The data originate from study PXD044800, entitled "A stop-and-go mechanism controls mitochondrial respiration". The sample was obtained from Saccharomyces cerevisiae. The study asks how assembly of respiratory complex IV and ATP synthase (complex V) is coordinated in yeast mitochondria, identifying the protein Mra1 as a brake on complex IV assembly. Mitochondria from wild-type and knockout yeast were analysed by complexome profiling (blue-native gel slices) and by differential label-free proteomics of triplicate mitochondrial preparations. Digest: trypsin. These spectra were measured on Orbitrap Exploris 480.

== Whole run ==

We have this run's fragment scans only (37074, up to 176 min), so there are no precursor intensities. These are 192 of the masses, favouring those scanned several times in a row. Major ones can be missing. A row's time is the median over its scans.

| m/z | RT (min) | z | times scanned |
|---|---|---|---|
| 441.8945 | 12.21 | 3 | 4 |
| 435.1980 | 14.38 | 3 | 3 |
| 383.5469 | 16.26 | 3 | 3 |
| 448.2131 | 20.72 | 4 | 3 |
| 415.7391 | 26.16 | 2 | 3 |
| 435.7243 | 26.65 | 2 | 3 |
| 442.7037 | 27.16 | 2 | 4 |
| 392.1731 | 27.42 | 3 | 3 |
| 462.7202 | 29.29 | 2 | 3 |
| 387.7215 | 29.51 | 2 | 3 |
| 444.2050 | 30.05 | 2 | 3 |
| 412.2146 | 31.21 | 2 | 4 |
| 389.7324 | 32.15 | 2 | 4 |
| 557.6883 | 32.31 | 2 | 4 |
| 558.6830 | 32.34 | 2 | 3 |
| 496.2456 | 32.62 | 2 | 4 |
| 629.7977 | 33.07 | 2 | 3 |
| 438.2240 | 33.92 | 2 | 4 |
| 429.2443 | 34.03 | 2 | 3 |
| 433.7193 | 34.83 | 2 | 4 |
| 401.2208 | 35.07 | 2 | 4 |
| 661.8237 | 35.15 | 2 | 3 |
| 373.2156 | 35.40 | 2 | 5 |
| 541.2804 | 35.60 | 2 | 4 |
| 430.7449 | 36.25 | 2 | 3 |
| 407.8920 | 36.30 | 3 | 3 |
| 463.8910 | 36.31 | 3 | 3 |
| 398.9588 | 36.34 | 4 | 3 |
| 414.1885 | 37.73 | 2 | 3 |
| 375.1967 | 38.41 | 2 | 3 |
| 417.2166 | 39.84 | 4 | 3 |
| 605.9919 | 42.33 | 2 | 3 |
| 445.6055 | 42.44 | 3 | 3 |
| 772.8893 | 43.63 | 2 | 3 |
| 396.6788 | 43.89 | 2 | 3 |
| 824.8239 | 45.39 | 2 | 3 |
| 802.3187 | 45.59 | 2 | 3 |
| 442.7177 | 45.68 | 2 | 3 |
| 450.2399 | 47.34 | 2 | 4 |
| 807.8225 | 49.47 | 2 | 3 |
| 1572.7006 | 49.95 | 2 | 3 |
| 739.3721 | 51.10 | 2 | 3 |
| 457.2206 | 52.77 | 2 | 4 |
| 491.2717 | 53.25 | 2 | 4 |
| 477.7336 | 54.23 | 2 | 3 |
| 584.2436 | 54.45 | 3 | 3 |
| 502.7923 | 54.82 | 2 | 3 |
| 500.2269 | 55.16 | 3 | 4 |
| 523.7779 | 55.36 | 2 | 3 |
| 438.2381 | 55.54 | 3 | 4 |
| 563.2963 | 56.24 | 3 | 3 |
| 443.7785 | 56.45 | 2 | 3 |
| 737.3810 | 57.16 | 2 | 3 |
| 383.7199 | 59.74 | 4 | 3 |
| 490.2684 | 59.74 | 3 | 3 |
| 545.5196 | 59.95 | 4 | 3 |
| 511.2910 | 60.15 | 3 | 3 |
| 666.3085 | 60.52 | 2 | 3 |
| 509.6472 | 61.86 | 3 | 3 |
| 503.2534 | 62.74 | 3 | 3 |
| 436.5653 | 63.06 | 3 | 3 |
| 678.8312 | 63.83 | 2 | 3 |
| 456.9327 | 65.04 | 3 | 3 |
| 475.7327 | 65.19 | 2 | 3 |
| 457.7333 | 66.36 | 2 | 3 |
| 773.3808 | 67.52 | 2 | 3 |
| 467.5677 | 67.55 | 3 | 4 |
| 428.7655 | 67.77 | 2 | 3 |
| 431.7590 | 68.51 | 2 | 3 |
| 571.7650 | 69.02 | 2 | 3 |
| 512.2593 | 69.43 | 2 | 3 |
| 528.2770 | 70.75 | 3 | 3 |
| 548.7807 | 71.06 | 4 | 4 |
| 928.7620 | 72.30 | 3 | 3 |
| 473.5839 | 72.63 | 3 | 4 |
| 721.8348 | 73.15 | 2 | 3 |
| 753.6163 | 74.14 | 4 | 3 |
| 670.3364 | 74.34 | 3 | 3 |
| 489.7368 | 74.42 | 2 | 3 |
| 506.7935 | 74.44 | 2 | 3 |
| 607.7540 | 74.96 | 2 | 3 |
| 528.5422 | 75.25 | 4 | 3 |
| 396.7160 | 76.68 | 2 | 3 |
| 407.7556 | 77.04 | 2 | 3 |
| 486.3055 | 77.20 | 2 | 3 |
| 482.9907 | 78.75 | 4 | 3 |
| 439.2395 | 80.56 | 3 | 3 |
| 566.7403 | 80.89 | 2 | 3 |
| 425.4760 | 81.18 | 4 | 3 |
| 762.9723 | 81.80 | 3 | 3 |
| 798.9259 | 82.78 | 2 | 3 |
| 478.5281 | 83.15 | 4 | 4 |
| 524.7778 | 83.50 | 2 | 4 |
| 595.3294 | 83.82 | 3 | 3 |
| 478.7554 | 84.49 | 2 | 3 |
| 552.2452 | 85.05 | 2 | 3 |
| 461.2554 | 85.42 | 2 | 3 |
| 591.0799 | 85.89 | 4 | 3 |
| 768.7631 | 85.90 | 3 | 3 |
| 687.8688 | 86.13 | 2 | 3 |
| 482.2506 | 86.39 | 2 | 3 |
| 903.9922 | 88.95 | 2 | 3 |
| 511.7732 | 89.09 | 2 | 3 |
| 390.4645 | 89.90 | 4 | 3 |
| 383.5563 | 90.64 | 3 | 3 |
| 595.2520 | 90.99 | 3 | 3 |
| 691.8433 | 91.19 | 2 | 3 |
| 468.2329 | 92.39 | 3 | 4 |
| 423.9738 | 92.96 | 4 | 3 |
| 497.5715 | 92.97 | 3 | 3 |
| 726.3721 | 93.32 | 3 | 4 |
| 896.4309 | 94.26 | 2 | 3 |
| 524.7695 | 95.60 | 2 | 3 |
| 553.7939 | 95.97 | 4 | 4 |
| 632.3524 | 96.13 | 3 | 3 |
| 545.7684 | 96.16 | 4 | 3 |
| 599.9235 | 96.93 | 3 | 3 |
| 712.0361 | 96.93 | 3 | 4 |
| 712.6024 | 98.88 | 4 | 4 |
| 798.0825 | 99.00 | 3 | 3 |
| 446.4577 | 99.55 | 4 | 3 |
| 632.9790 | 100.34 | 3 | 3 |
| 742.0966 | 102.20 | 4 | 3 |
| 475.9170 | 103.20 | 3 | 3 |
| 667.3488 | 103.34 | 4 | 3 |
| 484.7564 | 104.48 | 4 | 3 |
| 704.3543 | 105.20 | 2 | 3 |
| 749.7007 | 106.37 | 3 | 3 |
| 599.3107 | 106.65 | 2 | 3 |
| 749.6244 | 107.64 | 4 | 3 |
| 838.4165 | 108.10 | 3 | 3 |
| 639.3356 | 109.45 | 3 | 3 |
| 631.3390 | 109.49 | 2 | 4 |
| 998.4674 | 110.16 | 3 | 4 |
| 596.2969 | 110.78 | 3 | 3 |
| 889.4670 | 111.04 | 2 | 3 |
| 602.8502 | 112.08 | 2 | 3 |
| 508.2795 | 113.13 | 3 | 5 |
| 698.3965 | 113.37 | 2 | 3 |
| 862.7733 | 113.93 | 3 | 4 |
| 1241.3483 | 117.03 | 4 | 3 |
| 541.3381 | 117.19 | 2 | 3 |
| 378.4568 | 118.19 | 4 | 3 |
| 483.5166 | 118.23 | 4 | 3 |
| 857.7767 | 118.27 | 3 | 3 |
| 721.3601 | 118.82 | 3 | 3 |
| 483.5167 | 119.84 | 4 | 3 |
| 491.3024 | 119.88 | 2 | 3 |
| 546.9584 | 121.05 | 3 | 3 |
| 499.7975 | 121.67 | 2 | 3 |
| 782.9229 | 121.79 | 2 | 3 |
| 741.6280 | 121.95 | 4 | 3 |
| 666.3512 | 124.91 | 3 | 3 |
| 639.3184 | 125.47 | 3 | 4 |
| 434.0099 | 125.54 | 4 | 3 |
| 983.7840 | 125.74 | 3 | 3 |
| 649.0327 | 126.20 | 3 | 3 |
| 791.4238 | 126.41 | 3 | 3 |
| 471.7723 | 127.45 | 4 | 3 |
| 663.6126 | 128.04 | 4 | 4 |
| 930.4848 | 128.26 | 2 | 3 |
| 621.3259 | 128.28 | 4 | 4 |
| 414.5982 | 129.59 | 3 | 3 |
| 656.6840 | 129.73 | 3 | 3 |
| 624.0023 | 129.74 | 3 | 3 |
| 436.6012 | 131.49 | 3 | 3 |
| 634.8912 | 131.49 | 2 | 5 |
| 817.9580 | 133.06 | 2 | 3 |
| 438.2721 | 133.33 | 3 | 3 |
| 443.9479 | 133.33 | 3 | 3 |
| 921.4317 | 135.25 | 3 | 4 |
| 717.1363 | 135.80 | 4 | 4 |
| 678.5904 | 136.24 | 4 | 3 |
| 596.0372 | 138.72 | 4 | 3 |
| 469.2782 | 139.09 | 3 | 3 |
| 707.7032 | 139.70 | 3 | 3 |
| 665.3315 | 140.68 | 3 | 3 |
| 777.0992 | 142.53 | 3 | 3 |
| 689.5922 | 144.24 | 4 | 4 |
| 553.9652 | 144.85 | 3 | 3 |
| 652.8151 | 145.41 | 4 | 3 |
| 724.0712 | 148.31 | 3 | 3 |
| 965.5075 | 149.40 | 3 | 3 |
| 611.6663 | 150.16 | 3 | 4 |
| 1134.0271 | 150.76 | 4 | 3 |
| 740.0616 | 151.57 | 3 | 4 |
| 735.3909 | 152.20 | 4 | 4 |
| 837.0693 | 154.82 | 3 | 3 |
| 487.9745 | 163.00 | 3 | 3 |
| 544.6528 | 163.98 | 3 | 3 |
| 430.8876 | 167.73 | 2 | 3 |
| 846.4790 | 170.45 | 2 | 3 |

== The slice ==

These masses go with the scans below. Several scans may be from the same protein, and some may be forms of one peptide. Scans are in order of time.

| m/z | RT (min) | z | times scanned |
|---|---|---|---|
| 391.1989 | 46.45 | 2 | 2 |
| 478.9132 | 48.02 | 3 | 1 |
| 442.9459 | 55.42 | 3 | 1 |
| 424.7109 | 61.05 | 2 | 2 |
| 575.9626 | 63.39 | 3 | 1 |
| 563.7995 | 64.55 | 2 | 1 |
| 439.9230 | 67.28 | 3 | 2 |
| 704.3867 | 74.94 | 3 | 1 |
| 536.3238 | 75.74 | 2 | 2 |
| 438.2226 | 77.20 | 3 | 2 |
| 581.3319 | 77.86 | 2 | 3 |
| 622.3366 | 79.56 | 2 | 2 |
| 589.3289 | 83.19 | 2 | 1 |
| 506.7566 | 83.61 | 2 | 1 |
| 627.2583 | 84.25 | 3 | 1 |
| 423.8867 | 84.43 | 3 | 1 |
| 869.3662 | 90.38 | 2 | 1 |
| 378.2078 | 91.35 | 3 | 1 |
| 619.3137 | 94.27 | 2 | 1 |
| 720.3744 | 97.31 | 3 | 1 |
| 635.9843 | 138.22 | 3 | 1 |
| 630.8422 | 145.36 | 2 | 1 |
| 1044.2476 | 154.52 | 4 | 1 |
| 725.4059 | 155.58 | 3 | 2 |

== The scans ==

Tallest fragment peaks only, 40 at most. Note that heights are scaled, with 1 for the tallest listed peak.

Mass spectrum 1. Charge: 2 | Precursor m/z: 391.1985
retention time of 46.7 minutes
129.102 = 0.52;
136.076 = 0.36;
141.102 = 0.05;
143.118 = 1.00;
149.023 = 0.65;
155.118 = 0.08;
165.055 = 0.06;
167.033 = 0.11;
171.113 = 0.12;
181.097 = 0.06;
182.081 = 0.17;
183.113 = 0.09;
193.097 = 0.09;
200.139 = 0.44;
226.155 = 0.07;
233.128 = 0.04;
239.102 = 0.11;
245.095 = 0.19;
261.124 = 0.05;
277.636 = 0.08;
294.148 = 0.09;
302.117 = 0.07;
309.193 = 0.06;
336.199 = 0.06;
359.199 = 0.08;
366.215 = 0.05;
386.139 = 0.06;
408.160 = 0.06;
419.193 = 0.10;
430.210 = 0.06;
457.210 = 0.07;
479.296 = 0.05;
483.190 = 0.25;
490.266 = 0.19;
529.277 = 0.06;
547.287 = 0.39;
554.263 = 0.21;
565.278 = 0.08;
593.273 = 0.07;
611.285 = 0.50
Candidate: GLKPM[+15.9949]GY, probability 98%
Annotated peaks: Y immonium 136.08 | a2 143.12 | b2 171.11 | y1 182.08 | y2 239.10 | PM[+15.9949]G internal 302.12 | p-CH4SO(2+) 359.20 | y3 386.14 | y4-CH4SO 419.19 | KPM[+15.9949]G internal 430.21 | b5-CH4SO 479.30 | y4 483.19 | y5-CH4SO 547.29 | y5 611.29

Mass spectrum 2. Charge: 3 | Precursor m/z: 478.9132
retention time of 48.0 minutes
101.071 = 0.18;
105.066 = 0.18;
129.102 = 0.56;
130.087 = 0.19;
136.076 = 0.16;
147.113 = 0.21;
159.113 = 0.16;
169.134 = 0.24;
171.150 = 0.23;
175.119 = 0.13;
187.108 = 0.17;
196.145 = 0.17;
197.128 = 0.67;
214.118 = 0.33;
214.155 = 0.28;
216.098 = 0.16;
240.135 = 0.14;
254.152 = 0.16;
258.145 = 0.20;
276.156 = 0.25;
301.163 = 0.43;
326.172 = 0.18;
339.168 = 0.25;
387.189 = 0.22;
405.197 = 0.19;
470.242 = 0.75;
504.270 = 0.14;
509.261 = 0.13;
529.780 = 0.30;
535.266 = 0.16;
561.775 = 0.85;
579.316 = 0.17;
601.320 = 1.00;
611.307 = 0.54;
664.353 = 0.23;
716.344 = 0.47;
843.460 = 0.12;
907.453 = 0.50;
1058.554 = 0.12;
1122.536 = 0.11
Candidate: GGVVSQDQLM[+15.9949]KEK, probability 90%
Annotated peaks: Q immonium 101.07 | y1-H2O 129.10 | y1-NH3 130.09 | y1 147.11 | b3 214.12 | y2-H2O 258.15 | y2 276.16 | y8-H2O(2+) 509.26 | y9-CH4SO(2+) 529.78 | y9(2+) 561.78 | y10(2+) 611.31 | y7-CH4SO 843.46 | y7 907.45 | y9 1122.54

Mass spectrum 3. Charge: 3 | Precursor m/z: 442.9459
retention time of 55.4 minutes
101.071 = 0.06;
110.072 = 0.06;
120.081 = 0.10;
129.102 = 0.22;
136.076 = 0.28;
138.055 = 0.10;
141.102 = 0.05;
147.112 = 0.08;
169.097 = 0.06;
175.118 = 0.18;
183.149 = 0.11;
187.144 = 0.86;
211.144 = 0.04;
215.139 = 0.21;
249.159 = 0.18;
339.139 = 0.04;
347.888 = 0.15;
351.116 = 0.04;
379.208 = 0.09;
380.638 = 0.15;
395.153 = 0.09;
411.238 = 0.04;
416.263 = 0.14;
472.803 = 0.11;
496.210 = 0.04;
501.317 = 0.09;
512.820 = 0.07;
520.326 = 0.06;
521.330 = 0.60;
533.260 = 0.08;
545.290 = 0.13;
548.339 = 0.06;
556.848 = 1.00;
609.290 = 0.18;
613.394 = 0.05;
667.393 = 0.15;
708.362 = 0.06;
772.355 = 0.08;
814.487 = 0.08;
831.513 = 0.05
Candidate: TIAPITGTIKRR, probability 99%
Annotated peaks: AP-CO internal 141.10 | AP internal 169.10 | y1 175.12 | PI-CO internal 183.15 | a2 187.14 | PI internal 211.14 | b2 215.14 | y9(3+) 347.89 | y7(2+) 416.26 | y8(2+) 472.80 | y9-NH3(2+) 512.82 | y9(2+) 521.33 | y10-NH3(2+) 548.34 | y10(2+) 556.85 | y11(2+) 613.39 | y7-NH3 814.49 | y7 831.51

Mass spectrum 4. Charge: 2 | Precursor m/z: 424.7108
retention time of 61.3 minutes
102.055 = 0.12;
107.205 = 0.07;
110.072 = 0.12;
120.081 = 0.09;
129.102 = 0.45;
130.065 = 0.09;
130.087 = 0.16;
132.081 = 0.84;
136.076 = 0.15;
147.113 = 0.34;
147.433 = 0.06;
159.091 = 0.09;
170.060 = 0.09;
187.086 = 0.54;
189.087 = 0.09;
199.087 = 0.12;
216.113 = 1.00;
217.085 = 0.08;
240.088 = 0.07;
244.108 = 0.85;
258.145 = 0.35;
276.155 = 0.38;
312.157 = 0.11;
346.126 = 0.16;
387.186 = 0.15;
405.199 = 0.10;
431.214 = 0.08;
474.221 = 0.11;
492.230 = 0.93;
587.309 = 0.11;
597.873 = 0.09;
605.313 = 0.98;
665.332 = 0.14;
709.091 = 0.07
Candidate: GWISEEK, probability 99%
Annotated peaks: E immonium 102.06 | y1-H2O 129.10 | y1-NH3 130.09 | y1 147.11 | W immonium 159.09 | a2 216.11 | b2 244.11 | y2-H2O 258.15 | y2 276.16 | SEE internal 346.13 | y3-H2O 387.19 | y3 405.20 | y4-H2O 474.22 | y4 492.23 | y5-H2O 587.31 | y5 605.31

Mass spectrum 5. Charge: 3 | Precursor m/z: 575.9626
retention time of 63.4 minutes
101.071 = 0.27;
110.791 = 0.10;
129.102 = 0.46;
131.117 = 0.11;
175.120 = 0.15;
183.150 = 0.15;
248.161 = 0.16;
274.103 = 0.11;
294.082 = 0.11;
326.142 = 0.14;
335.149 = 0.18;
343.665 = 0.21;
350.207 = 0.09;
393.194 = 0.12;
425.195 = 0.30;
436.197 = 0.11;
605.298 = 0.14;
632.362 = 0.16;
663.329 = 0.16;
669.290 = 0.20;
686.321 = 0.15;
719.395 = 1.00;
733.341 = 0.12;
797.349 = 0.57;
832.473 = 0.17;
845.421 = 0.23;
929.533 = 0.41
Candidate: KYETM[+15.9949]QPLSGEVVTK, probability 90%
Annotated peaks: Q immonium 101.07 | y1-H2O 129.10 | y2 248.16 | SGE internal 274.10 | b5-H2O(2+) 326.14 | b5(2+) 335.15 | b5-CH4SO 605.30 | y6 632.36 | b5 669.29 | y7 719.40 | b6 797.35 | y8 832.47 | y9 929.53

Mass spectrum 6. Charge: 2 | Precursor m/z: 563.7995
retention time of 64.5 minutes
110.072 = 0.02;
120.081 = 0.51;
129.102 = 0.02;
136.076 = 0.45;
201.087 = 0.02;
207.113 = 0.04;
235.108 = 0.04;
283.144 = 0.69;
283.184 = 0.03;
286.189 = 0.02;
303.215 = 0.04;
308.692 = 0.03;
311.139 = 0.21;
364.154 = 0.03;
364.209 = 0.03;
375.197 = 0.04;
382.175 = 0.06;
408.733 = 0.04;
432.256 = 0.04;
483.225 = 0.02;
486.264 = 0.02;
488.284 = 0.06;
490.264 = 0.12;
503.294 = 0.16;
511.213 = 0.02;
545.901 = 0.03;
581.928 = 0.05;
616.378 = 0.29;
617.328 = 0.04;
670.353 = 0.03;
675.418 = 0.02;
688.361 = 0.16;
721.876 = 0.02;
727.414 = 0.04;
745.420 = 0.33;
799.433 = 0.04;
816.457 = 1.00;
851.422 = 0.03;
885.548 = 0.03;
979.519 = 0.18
Candidate: FYAELAERK, probability 99%
Annotated peaks: F immonium 120.08 | y1-H2O 129.10 | Y immonium 136.08 | AE internal 201.09 | YA-CO internal 207.11 | YA internal 235.11 | a2 283.14 | y2-NH3 286.19 | y2 303.22 | y5(2+) 308.69 | b2 311.14 | y6-H2O(2+) 364.21 | b3 382.18 | y7(2+) 408.73 | y3 432.26 | y4-NH3 486.26 | y8(2+) 490.26 | y4 503.29 | y5 616.38 | y6-H2O 727.41 | y6 745.42 | y7-NH3 799.43 | y7 816.46 | y8 979.52

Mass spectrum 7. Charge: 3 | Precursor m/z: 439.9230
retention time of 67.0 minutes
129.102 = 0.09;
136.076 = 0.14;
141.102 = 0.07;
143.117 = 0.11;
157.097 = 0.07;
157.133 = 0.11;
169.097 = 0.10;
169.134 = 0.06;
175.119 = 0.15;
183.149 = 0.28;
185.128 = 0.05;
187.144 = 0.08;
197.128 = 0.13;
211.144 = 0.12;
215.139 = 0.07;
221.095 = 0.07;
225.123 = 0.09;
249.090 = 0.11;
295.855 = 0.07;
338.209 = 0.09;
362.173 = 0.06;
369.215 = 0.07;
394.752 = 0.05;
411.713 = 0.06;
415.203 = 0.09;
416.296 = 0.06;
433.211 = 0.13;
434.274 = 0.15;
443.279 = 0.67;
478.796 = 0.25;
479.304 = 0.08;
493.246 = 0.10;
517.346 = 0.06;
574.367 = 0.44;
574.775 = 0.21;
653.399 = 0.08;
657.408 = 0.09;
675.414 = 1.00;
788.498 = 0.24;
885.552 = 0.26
Candidate: M[+15.9949]TIAPITGTIKR, probability 99%
Annotated peaks: AP-CO internal 141.10 | IA-CO internal 157.13 | AP internal 169.10 | y1 175.12 | PI-CO internal 183.15 | IA internal 185.13 | TI-CO internal 187.14 | TI-H2O internal 197.13 | PI internal 211.14 | TI internal 215.14 | a2 221.10 | b2 249.09 | y6(2+) 338.21 | b3 362.17 | b4-CH4SO 369.22 | y7(2+) 394.75 | b4-H2O 415.20 | y3 416.30 | b4 433.21 | y8-H2O(2+) 434.27 | y8(2+) 443.28 | y9(2+) 478.80 | y4 517.35 | y5 574.37 | y6-H2O 657.41 | y6 675.41 | y7 788.50 | y8 885.55

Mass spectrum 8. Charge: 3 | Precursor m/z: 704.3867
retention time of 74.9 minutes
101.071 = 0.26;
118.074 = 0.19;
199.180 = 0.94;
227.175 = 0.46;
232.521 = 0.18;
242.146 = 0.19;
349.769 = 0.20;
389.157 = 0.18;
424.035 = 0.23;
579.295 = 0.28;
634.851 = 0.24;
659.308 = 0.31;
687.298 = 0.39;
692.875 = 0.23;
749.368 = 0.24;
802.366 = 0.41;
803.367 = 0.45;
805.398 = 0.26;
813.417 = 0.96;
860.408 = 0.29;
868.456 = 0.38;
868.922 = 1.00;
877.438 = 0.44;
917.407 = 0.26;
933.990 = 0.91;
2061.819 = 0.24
Candidate: no peptide assigned

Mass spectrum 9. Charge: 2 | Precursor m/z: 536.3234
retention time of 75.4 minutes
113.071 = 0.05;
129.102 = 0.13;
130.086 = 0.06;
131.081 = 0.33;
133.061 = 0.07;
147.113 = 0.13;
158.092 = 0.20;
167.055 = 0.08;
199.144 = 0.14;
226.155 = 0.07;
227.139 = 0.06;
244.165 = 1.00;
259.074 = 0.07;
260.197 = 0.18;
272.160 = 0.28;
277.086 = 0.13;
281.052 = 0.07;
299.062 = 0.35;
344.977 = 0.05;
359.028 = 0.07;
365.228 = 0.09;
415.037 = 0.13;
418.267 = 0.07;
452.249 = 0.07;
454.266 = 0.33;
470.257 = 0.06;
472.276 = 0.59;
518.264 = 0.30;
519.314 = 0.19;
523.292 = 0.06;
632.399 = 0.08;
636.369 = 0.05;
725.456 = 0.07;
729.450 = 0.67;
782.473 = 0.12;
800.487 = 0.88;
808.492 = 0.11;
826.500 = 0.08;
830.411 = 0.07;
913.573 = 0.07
Candidate: [+57.0215]-TIAPITGTIK, probability 70% or other, probability 30%
Annotated peaks: y1-H2O 129.10 | y1-NH3 130.09 | a1 131.08 | y1 147.11 | a2 244.17 | y2 260.20 | b2 272.16 | y7(2+) 365.23 | y4 418.27 | y5 519.31 | y6 632.40 | b6-H2O 636.37 | y7 729.45 | y8-H2O 782.47 | y8 800.49 | y9 913.57

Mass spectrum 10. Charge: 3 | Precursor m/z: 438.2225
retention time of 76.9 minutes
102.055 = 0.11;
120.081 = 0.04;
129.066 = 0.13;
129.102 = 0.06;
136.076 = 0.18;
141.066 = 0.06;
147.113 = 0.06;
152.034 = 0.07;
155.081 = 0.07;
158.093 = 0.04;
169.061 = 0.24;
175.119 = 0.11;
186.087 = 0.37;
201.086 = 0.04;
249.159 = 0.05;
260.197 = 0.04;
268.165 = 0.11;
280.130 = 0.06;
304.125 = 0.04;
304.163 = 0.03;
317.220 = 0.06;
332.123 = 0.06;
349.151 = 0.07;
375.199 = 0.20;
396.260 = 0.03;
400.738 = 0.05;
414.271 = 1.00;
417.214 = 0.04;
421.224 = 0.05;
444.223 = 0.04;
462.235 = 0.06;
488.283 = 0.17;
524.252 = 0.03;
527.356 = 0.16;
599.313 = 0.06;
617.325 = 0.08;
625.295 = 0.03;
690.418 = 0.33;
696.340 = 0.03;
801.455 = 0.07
Candidate: EK[+57.0215]FYAELAER, probability 50% or E[+57.0215]KFYAELAER, probability 10% or [+57.0215]-EKFYAELAER, probability 10% or other, probability 30%
The doubt is over which residue is modified.
Annotated peaks (top candidate): a1 102.06 | F immonium 120.08 | Y immonium 136.08 | y1-NH3 158.09 | y1 175.12 | y2 304.16 | y3 375.20 | y7-H2O(2+) 417.21 | b3-H2O 444.22 | b3 462.24 | y4 488.28 | y5-H2O 599.31 | y5 617.33 | b4 625.30 | b5 696.34

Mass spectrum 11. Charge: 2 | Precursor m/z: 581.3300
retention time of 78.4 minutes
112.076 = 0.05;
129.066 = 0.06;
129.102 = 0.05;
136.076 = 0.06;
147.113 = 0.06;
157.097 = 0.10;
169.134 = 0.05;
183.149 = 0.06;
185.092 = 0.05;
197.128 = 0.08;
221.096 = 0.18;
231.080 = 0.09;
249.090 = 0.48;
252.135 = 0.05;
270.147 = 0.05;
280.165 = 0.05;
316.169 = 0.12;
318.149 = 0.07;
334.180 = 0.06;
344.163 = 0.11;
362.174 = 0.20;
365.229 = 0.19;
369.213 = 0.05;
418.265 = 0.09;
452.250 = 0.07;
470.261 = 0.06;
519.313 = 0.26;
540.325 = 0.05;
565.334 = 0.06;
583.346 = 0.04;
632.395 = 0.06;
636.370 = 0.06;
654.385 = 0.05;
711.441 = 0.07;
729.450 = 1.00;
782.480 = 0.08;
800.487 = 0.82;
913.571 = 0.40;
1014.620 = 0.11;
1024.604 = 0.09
Against scan 7, this peptide measures about 156.10 Da lighter. Recurring here: that scan's b2 and b3. Shifted by that mass, divided by the ion's charge: scan 7's y5 to 418.27 (y4 here), y6 to 519.31 (y5 here), y7 to 632.40 (y6 here), y8 to 729.45 (y7 here), y8(2+) to 365.23 (y7(2+) here).
Candidate: M[+15.9949]TIAPITGTIK, probability 99%
Annotated peaks: y1-H2O 129.10 | y1 147.11 | b2-CH4SO 185.09 | a2 221.10 | b2-H2O 231.08 | b2 249.09 | a3 334.18 | b3-H2O 344.16 | b3 362.17 | y7(2+) 365.23 | b4-CH4SO 369.21 | y4 418.27 | PITGT internal 470.26 | y5 519.31 | PITGTI internal 583.35 | y6 632.40 | y7-H2O 711.44 | y7 729.45 | y8-H2O 782.48 | y8 800.49 | y9 913.57 | y10 1014.62

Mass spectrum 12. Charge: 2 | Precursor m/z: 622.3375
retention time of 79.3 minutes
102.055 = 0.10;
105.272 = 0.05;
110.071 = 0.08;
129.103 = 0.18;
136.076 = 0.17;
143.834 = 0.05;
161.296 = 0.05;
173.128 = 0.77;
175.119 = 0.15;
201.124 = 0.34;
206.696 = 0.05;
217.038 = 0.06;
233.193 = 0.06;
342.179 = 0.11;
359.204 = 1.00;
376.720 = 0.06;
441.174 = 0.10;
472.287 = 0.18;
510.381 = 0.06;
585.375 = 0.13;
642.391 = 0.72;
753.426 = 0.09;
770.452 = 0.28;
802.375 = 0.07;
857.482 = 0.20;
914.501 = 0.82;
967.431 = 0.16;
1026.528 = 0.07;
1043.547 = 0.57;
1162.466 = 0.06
Candidate: SLEGSQGLIPSR, probability 99%
Annotated peaks: E immonium 102.06 | a2 173.13 | y1 175.12 | b2 201.12 | y3-NH3 342.18 | y3 359.20 | y7-H2O(2+) 376.72 | y4 472.29 | y5 585.38 | y6 642.39 | y7-NH3 753.43 | y7 770.45 | y8 857.48 | y9 914.50 | y10-NH3 1026.53 | y10 1043.55

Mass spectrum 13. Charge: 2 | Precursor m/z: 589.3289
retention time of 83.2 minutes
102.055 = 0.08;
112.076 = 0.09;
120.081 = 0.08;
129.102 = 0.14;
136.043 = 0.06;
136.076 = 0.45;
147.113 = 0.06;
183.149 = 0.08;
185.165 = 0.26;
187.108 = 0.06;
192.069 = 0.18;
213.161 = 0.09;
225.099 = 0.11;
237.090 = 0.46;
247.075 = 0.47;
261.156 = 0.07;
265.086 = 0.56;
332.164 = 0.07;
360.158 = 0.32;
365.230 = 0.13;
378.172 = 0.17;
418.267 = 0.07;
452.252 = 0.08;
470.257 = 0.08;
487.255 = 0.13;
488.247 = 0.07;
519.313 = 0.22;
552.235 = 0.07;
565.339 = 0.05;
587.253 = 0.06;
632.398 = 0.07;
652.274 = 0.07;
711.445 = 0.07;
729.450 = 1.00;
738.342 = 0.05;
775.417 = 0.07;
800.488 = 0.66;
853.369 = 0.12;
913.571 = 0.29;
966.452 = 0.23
Against scan 11, the neutral mass is about 16.00 Da heavier. The peaks in common include that scan's y1, y4, y5, y6, y7, y7(2+), y8 and y9. Moved by the same mass: that scan's b2 to 265.09, b3 to 378.17.
Candidate: M[+31.9898]TIAPITGTIK, probability 85% or other, probability 15%
Annotated peaks: y1-H2O 129.10 | a1 136.04 | y1 147.11 | a2 237.09 | b2-H2O 247.08 | b2 265.09 | b3-H2O 360.16 | y7(2+) 365.23 | b3 378.17 | y4 418.27 | y5 519.31 | y6 632.40 | y7-H2O 711.45 | y7 729.45 | y8 800.49 | y9 913.57

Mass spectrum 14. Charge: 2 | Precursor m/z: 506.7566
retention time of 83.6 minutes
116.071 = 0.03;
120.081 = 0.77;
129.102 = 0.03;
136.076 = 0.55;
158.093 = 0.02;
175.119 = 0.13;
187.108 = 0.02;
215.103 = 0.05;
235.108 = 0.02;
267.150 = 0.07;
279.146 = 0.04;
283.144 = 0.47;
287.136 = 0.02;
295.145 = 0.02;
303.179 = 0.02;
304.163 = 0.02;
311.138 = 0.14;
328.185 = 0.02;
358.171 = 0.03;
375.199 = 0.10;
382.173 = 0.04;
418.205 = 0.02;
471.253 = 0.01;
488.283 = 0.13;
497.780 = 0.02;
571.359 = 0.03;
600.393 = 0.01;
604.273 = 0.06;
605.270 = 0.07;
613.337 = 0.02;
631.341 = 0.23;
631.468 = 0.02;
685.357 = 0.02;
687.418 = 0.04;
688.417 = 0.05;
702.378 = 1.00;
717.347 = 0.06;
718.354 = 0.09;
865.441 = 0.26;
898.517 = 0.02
Against scan 6, this peptide measures about 114.09 Da lighter. The peaks in common include that scan's b2 and b3. Moved by the same mass: that scan's y6 to 631.34 (y5 here), y7 to 702.38 (y6 here), y8 to 865.44 (y7 here).
Candidate: FYAE[+14.0157]LAER, probability 90%
Annotated peaks: F immonium 120.08 | Y immonium 136.08 | y1-NH3 158.09 | y1 175.12 | AE[+14.0157]-CO internal 187.11 | AE[+14.0157] internal 215.10 | YA internal 235.11 | a2 283.14 | y2-NH3 287.14 | y2 304.16 | b2 311.14 | AE[+14.0157]L internal 328.19 | y3-NH3 358.17 | y3 375.20 | b3 382.17 | y4-NH3 471.25 | y4 488.28 | y5 631.34 | y6-NH3 685.36 | y6 702.38 | y7 865.44

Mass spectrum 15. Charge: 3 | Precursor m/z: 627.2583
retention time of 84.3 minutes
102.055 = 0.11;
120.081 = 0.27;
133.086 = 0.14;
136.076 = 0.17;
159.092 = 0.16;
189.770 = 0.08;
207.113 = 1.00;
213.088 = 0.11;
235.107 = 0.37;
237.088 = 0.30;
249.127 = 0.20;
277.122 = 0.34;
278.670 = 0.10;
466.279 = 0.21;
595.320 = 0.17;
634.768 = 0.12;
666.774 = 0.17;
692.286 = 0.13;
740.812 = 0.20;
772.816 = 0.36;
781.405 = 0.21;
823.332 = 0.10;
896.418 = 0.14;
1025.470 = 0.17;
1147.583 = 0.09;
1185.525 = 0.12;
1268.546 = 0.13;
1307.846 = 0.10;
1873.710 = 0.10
Candidate: SFTPDM[+15.9949]C[+57.0215]EDWEYRK, probability 99%
Annotated peaks: E immonium 102.06 | F immonium 120.08 | Y immonium 136.08 | W immonium 159.09 | a2 207.11 | PD internal 213.09 | b2 235.11 | y3 466.28 | y4 595.32 | y9-CH4SO(2+) 634.77 | y9(2+) 666.77 | y11-CH4SO(2+) 740.81 | y11(2+) 772.82 | y5 781.41 | y12(2+) 823.33 | y6 896.42 | y7 1025.47 | y9-CH4SO 1268.55

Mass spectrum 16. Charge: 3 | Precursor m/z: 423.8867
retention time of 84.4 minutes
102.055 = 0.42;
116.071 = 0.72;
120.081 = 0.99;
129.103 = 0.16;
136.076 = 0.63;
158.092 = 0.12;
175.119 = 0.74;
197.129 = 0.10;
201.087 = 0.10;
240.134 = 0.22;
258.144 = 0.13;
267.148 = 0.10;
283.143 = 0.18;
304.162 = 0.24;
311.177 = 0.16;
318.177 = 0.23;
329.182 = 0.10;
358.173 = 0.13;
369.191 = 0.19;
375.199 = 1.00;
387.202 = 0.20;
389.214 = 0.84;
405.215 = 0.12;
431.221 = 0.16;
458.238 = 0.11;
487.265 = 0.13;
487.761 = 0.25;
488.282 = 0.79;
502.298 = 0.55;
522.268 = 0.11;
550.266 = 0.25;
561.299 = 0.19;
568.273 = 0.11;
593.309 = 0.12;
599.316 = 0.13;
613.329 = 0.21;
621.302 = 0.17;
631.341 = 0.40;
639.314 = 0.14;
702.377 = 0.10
Compared with scan 14, this peptide measures about 257.14 Da heavier. Shared peaks include that scan's y1, y2, y3, y4, y5 and y6. Shifted by that mass: scan 14's b2 to 568.27 (b4 here), b3 to 639.31 (b5 here).
Candidate: EKFYAE[+14.0157]LAER, probability 65% or EKFYAELAE[+14.0157]R, probability 20%
The doubt is over which residue is modified.
Annotated peaks (top candidate): a1 102.06 | F immonium 120.08 | Y immonium 136.08 | y1-NH3 158.09 | y1 175.12 | AE internal 201.09 | b2-H2O 240.13 | b2 258.14 | y2 304.16 | y3-NH3 358.17 | y3 375.20 | b3-H2O 387.20 | b3 405.22 | y4 488.28 | b4-H2O 550.27 | b4 568.27 | y5-H2O 613.33 | b5-H2O 621.30 | y5 631.34 | b5 639.31 | y6 702.38

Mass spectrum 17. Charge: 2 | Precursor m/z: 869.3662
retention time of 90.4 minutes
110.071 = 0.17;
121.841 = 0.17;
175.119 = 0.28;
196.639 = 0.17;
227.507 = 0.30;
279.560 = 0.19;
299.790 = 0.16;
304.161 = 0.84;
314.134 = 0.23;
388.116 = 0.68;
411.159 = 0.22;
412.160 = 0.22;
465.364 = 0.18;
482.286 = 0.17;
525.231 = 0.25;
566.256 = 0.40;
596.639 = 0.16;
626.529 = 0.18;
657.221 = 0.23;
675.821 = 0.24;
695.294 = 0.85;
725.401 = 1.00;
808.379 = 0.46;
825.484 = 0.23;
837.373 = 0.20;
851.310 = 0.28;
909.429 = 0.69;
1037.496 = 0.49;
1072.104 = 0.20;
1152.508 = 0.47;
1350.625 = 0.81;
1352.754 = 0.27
Candidate: [-17.0265]-QEM[+15.9949]PTDQTIEFDER, probability 99%
Annotated peaks: y1 175.12 | y2 304.16 | PTD internal 314.13 | b3 388.12 | y4 566.26 | y11(2+) 675.82 | y5 695.29 | y6 808.38 | y7 909.43 | y8 1037.50 | y9 1152.51 | y11 1350.63

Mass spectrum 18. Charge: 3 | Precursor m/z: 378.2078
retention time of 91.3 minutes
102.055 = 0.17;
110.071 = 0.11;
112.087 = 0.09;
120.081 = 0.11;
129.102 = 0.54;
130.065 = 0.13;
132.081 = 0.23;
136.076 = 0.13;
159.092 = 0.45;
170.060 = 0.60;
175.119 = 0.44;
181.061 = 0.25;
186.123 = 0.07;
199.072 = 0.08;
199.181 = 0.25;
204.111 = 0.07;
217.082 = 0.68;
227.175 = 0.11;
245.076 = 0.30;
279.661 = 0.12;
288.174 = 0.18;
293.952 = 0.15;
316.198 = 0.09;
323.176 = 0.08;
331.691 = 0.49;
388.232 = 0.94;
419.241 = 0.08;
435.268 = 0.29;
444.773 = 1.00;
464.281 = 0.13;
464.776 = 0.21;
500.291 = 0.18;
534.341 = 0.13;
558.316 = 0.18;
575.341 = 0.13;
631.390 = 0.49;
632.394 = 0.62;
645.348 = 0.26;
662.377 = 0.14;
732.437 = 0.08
Candidate: DELLSPFRR, probability 99%
Annotated peaks: E immonium 102.06 | R-NH3 immonium 112.09 | F immonium 120.08 | y1 175.12 | LL-CO internal 199.18 | a2 217.08 | LL internal 227.18 | b2 245.08 | y4-NH3(2+) 279.66 | y4(2+) 288.17 | y5-NH3(2+) 323.18 | y5(2+) 331.69 | y6(2+) 388.23 | y7(2+) 444.77 | y8-H2O(2+) 500.29 | y4-NH3 558.32 | y4 575.34 | y5-NH3 645.35 | y5 662.38

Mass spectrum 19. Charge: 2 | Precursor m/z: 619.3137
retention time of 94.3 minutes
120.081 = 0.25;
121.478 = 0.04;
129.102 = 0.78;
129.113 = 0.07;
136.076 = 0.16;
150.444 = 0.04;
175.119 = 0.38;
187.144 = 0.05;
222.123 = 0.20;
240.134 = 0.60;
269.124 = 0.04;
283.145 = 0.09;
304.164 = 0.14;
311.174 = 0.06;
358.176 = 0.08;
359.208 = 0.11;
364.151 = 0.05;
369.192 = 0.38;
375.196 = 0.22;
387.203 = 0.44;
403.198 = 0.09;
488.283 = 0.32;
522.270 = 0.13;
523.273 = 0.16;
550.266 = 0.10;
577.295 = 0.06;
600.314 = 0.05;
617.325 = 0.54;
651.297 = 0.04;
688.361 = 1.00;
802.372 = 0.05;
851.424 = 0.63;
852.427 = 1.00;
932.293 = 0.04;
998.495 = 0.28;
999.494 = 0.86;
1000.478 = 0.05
Against scan 14, the neutral mass is about 225.11 Da heavier. Shared peaks include that scan's y1, y2, y3 and y4.
Candidate: [-18.0106]-EKFYAELAER, probability 75% or other, probability 25%
Annotated peaks: F immonium 120.08 | R immonium 129.11 | Y immonium 136.08 | y1 175.12 | b2-H2O 222.12 | b2 240.13 | y2 304.16 | y3-NH3 358.18 | a3 359.21 | YAE internal 364.15 | b3-H2O 369.19 | y3 375.20 | b3 387.20 | y4 488.28 | a4 522.27 | b4 550.27 | y5 617.33 | y6 688.36 | y7 851.42 | y8 998.50

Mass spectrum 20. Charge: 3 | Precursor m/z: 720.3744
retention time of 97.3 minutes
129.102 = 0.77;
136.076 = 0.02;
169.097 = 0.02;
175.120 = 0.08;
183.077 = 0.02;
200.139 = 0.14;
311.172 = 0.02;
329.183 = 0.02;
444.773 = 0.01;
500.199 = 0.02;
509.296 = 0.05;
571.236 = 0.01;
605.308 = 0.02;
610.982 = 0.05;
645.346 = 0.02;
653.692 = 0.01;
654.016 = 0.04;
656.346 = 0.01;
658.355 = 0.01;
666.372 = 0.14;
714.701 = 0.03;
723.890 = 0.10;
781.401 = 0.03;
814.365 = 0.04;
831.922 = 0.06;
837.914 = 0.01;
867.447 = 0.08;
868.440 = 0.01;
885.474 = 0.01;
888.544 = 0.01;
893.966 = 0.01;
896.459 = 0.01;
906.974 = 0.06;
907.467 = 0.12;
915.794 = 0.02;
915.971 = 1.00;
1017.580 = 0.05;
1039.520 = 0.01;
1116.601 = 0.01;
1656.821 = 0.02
Candidate: [+42.0106]-SAKPATDDAKDELLSPFRR, probability 98%
Annotated peaks: PA internal 169.10 | y1 175.12 | b2-H2O 183.08 | AK internal 200.14 | b3-H2O 311.17 | b3 329.18 | y7(2+) 444.77 | PATDD internal 500.20 | y8(2+) 509.30 | PATDDA internal 571.24 | y16(3+) 610.98 | y5-NH3 645.35 | y11(2+) 666.37 | p-NH3(3+) 714.70 | y12(2+) 723.89 | y13(2+) 781.40 | y14(2+) 831.92 | y15(2+) 867.45 | y7 888.54 | y16-H2O(2+) 906.97 | y16-NH3(2+) 907.47 | y16(2+) 915.97 | y8 1017.58

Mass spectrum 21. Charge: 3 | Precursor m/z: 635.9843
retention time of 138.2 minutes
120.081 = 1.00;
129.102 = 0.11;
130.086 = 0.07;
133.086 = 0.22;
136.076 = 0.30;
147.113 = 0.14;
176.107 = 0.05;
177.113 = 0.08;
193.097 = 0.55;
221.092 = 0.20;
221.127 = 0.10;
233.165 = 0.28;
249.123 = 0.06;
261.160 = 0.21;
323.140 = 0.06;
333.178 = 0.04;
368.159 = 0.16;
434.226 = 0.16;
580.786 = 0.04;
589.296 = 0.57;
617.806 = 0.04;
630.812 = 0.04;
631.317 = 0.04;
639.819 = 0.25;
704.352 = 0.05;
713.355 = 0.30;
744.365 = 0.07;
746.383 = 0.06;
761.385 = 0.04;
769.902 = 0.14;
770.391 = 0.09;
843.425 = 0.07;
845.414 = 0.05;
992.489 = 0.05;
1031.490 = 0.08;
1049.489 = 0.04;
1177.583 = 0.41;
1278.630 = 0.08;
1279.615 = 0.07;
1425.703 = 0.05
Candidate: GYFLFTPFIRDDTGEK, probability 99%
Annotated peaks: F immonium 120.08 | y1-H2O 129.10 | y1-NH3 130.09 | Y immonium 136.08 | y1 147.11 | a2 193.10 | b2 221.09 | FT-CO internal 221.13 | FL-CO internal 233.17 | FT internal 249.12 | FL internal 261.16 | y3 333.18 | b3 368.16 | y4 434.23 | y10-NH3(2+) 580.79 | y10(2+) 589.30 | y11-H2O(2+) 630.81 | y11-H2O(2+) 13C 631.32 | y11(2+) 639.82 | y12-H2O(2+) 704.35 | y12(2+) 713.36 | PFIRDD internal 744.37 | y13-NH3(2+) 761.39 | y13(2+) 769.90 | y14(2+) 843.43 | y10 1177.58 | y11 1278.63 | y12 1425.70

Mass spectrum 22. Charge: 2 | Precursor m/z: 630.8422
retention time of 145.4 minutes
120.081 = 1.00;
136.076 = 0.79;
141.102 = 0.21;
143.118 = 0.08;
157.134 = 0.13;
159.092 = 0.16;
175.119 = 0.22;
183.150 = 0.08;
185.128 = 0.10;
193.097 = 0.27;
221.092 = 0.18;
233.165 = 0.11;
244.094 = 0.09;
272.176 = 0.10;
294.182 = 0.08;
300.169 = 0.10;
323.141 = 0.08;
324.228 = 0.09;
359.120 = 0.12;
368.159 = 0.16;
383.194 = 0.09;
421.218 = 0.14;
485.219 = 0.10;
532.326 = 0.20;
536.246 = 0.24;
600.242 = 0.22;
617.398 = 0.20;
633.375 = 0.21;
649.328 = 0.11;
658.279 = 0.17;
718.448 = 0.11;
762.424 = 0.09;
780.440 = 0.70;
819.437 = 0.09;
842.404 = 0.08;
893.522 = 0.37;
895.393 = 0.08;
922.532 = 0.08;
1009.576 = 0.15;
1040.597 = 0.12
Relative to scan 21, the neutral mass is about 645.26 Da lighter. Recurring here: that scan's b2 and b3. Shifted by that mass: that scan's y10 to 532.33 (y4 here), y11 to 633.38 (y5 here), y12 to 780.44 (y6 here).
Candidate: GYFLFTPFIR, probability 99%
Annotated peaks: F immonium 120.08 | Y immonium 136.08 | y1 175.12 | a2 193.10 | b2 221.09 | b3 368.16 | y4 532.33 | y5 633.38 | y6-H2O 762.42 | y6 780.44 | y7 893.52 | y8 1040.60

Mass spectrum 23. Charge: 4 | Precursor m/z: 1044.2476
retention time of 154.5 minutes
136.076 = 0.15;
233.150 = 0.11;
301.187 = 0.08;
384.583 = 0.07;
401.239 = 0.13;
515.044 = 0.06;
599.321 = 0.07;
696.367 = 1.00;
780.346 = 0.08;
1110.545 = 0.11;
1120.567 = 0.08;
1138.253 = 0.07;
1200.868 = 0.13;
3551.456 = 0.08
Candidate: GWTDDLC[+57.0215]YGTGAVYLLGLGIGGFSGM[+15.9949]M[+15.9949]QGLQNIPPNSPGK, probability 60% or other, probability 40%
Annotated peaks: Y immonium 136.08 | y3 301.19 | y6 599.32 | y7 696.37

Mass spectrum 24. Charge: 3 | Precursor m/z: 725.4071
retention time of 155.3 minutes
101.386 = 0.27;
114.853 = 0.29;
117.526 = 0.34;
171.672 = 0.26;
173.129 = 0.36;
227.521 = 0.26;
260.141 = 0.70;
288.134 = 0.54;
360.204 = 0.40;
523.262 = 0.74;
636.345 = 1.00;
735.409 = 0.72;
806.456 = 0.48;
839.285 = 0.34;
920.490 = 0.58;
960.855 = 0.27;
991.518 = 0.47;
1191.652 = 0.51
Candidate: TWPLVLSSVSLANAVLYGQR, probability 90%
Annotated peaks: a2 260.14 | b2 288.13 | y3 360.20 | y4 523.26 | y5 636.35 | y6 735.41 | y7 806.46 | y8 920.49 | y9 991.52 | y11 1191.65

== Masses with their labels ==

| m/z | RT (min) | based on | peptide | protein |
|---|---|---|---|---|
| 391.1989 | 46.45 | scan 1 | GLKPM[+15.9949]GY | TIM23 |
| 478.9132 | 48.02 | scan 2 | GGVVSQDQLM[+15.9949]KEK | SHY1 |
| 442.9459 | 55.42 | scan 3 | TIAPITGTIKRR | COX9 |
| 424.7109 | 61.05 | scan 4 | GWISEEK | SHY1 |
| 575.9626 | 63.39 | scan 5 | KYETM[+15.9949]QPLSGEVVTK | PET117 |
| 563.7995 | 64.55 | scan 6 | FYAELAERK | COX9 |
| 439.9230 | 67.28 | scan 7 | M[+15.9949]TIAPITGTIKR | COX9 |
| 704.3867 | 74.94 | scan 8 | unknown | - |
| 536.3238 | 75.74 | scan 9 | [+57.0215]-TIAPITGTIK (uncertain) | COX9, if the peptide is right |
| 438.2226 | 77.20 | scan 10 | EK[+57.0215]FYAELAER (uncertain) | COX9, if the peptide is right |
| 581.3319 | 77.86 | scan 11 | M[+15.9949]TIAPITGTIK | COX9 |
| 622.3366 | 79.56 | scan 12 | SLEGSQGLIPSR | TIM23 |
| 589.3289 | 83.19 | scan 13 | M[+31.9898]TIAPITGTIK | COX9 |
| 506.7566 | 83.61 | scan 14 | FYAE[+14.0157]LAER | COX9 |
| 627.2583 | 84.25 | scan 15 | SFTPDM[+15.9949]C[+57.0215]EDWEYRK | SHY1 |
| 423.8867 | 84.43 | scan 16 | EKFYAE[+14.0157]LAER (site uncertain) | COX9 |
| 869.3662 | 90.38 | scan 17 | [-17.0265]-QEM[+15.9949]PTDQTIEFDER | SHY1 |
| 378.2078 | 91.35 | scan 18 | DELLSPFRR | AIM19 |
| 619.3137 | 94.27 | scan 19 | [-18.0106]-EKFYAELAER (uncertain) | COX9, if the peptide is right |
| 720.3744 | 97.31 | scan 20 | [+42.0106]-SAKPATDDAKDELLSPFRR | AIM19 |
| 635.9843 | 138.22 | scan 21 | GYFLFTPFIRDDTGEK | SHY1 |
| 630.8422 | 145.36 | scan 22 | GYFLFTPFIR | SHY1 |
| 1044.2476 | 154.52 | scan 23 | GWTDDLC[+57.0215]YGTGAVYLLGLGIGGFSGM[+15.9949]M[+15.9949]QGLQNIPPNSPGK (uncertain) | TIM23, if the peptide is right |
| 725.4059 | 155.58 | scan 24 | TWPLVLSSVSLANAVLYGQR | AIM19 |

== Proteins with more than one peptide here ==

- Scans 1 and 12: 2 peptides of Mitochondrial import inner membrane translocase subunit TIM23 (TIM23, P32897). These scans cover residues 80-91 and 194-200 of its 222 residues. Scan 23 may belong here too.
- Scans 2, 4, 15, 17, 21 and 22: 6 peptides of Cytochrome oxidase assembly protein SHY1 (SHY1, P53266). These scans cover residues 119-132, 157-172, 178-184, 307-320 and 369-381 of its 389 residues.
- Scans 3, 6, 7, 11, 13, 14 and 16: 6 peptides of Cytochrome c oxidase subunit 9, mitochondrial (COX9, P07255). These scans cover residues 1-13 and 45-55 of its 59 residues. Scans 9, 10 and 19 may belong here too.
- Scans 18, 20 and 24: 3 peptides of Altered inheritance of mitochondria protein 19, mitochondrial (AIM19, P40502). These scans cover residues 2-20 and 131-150 of its 157 residues.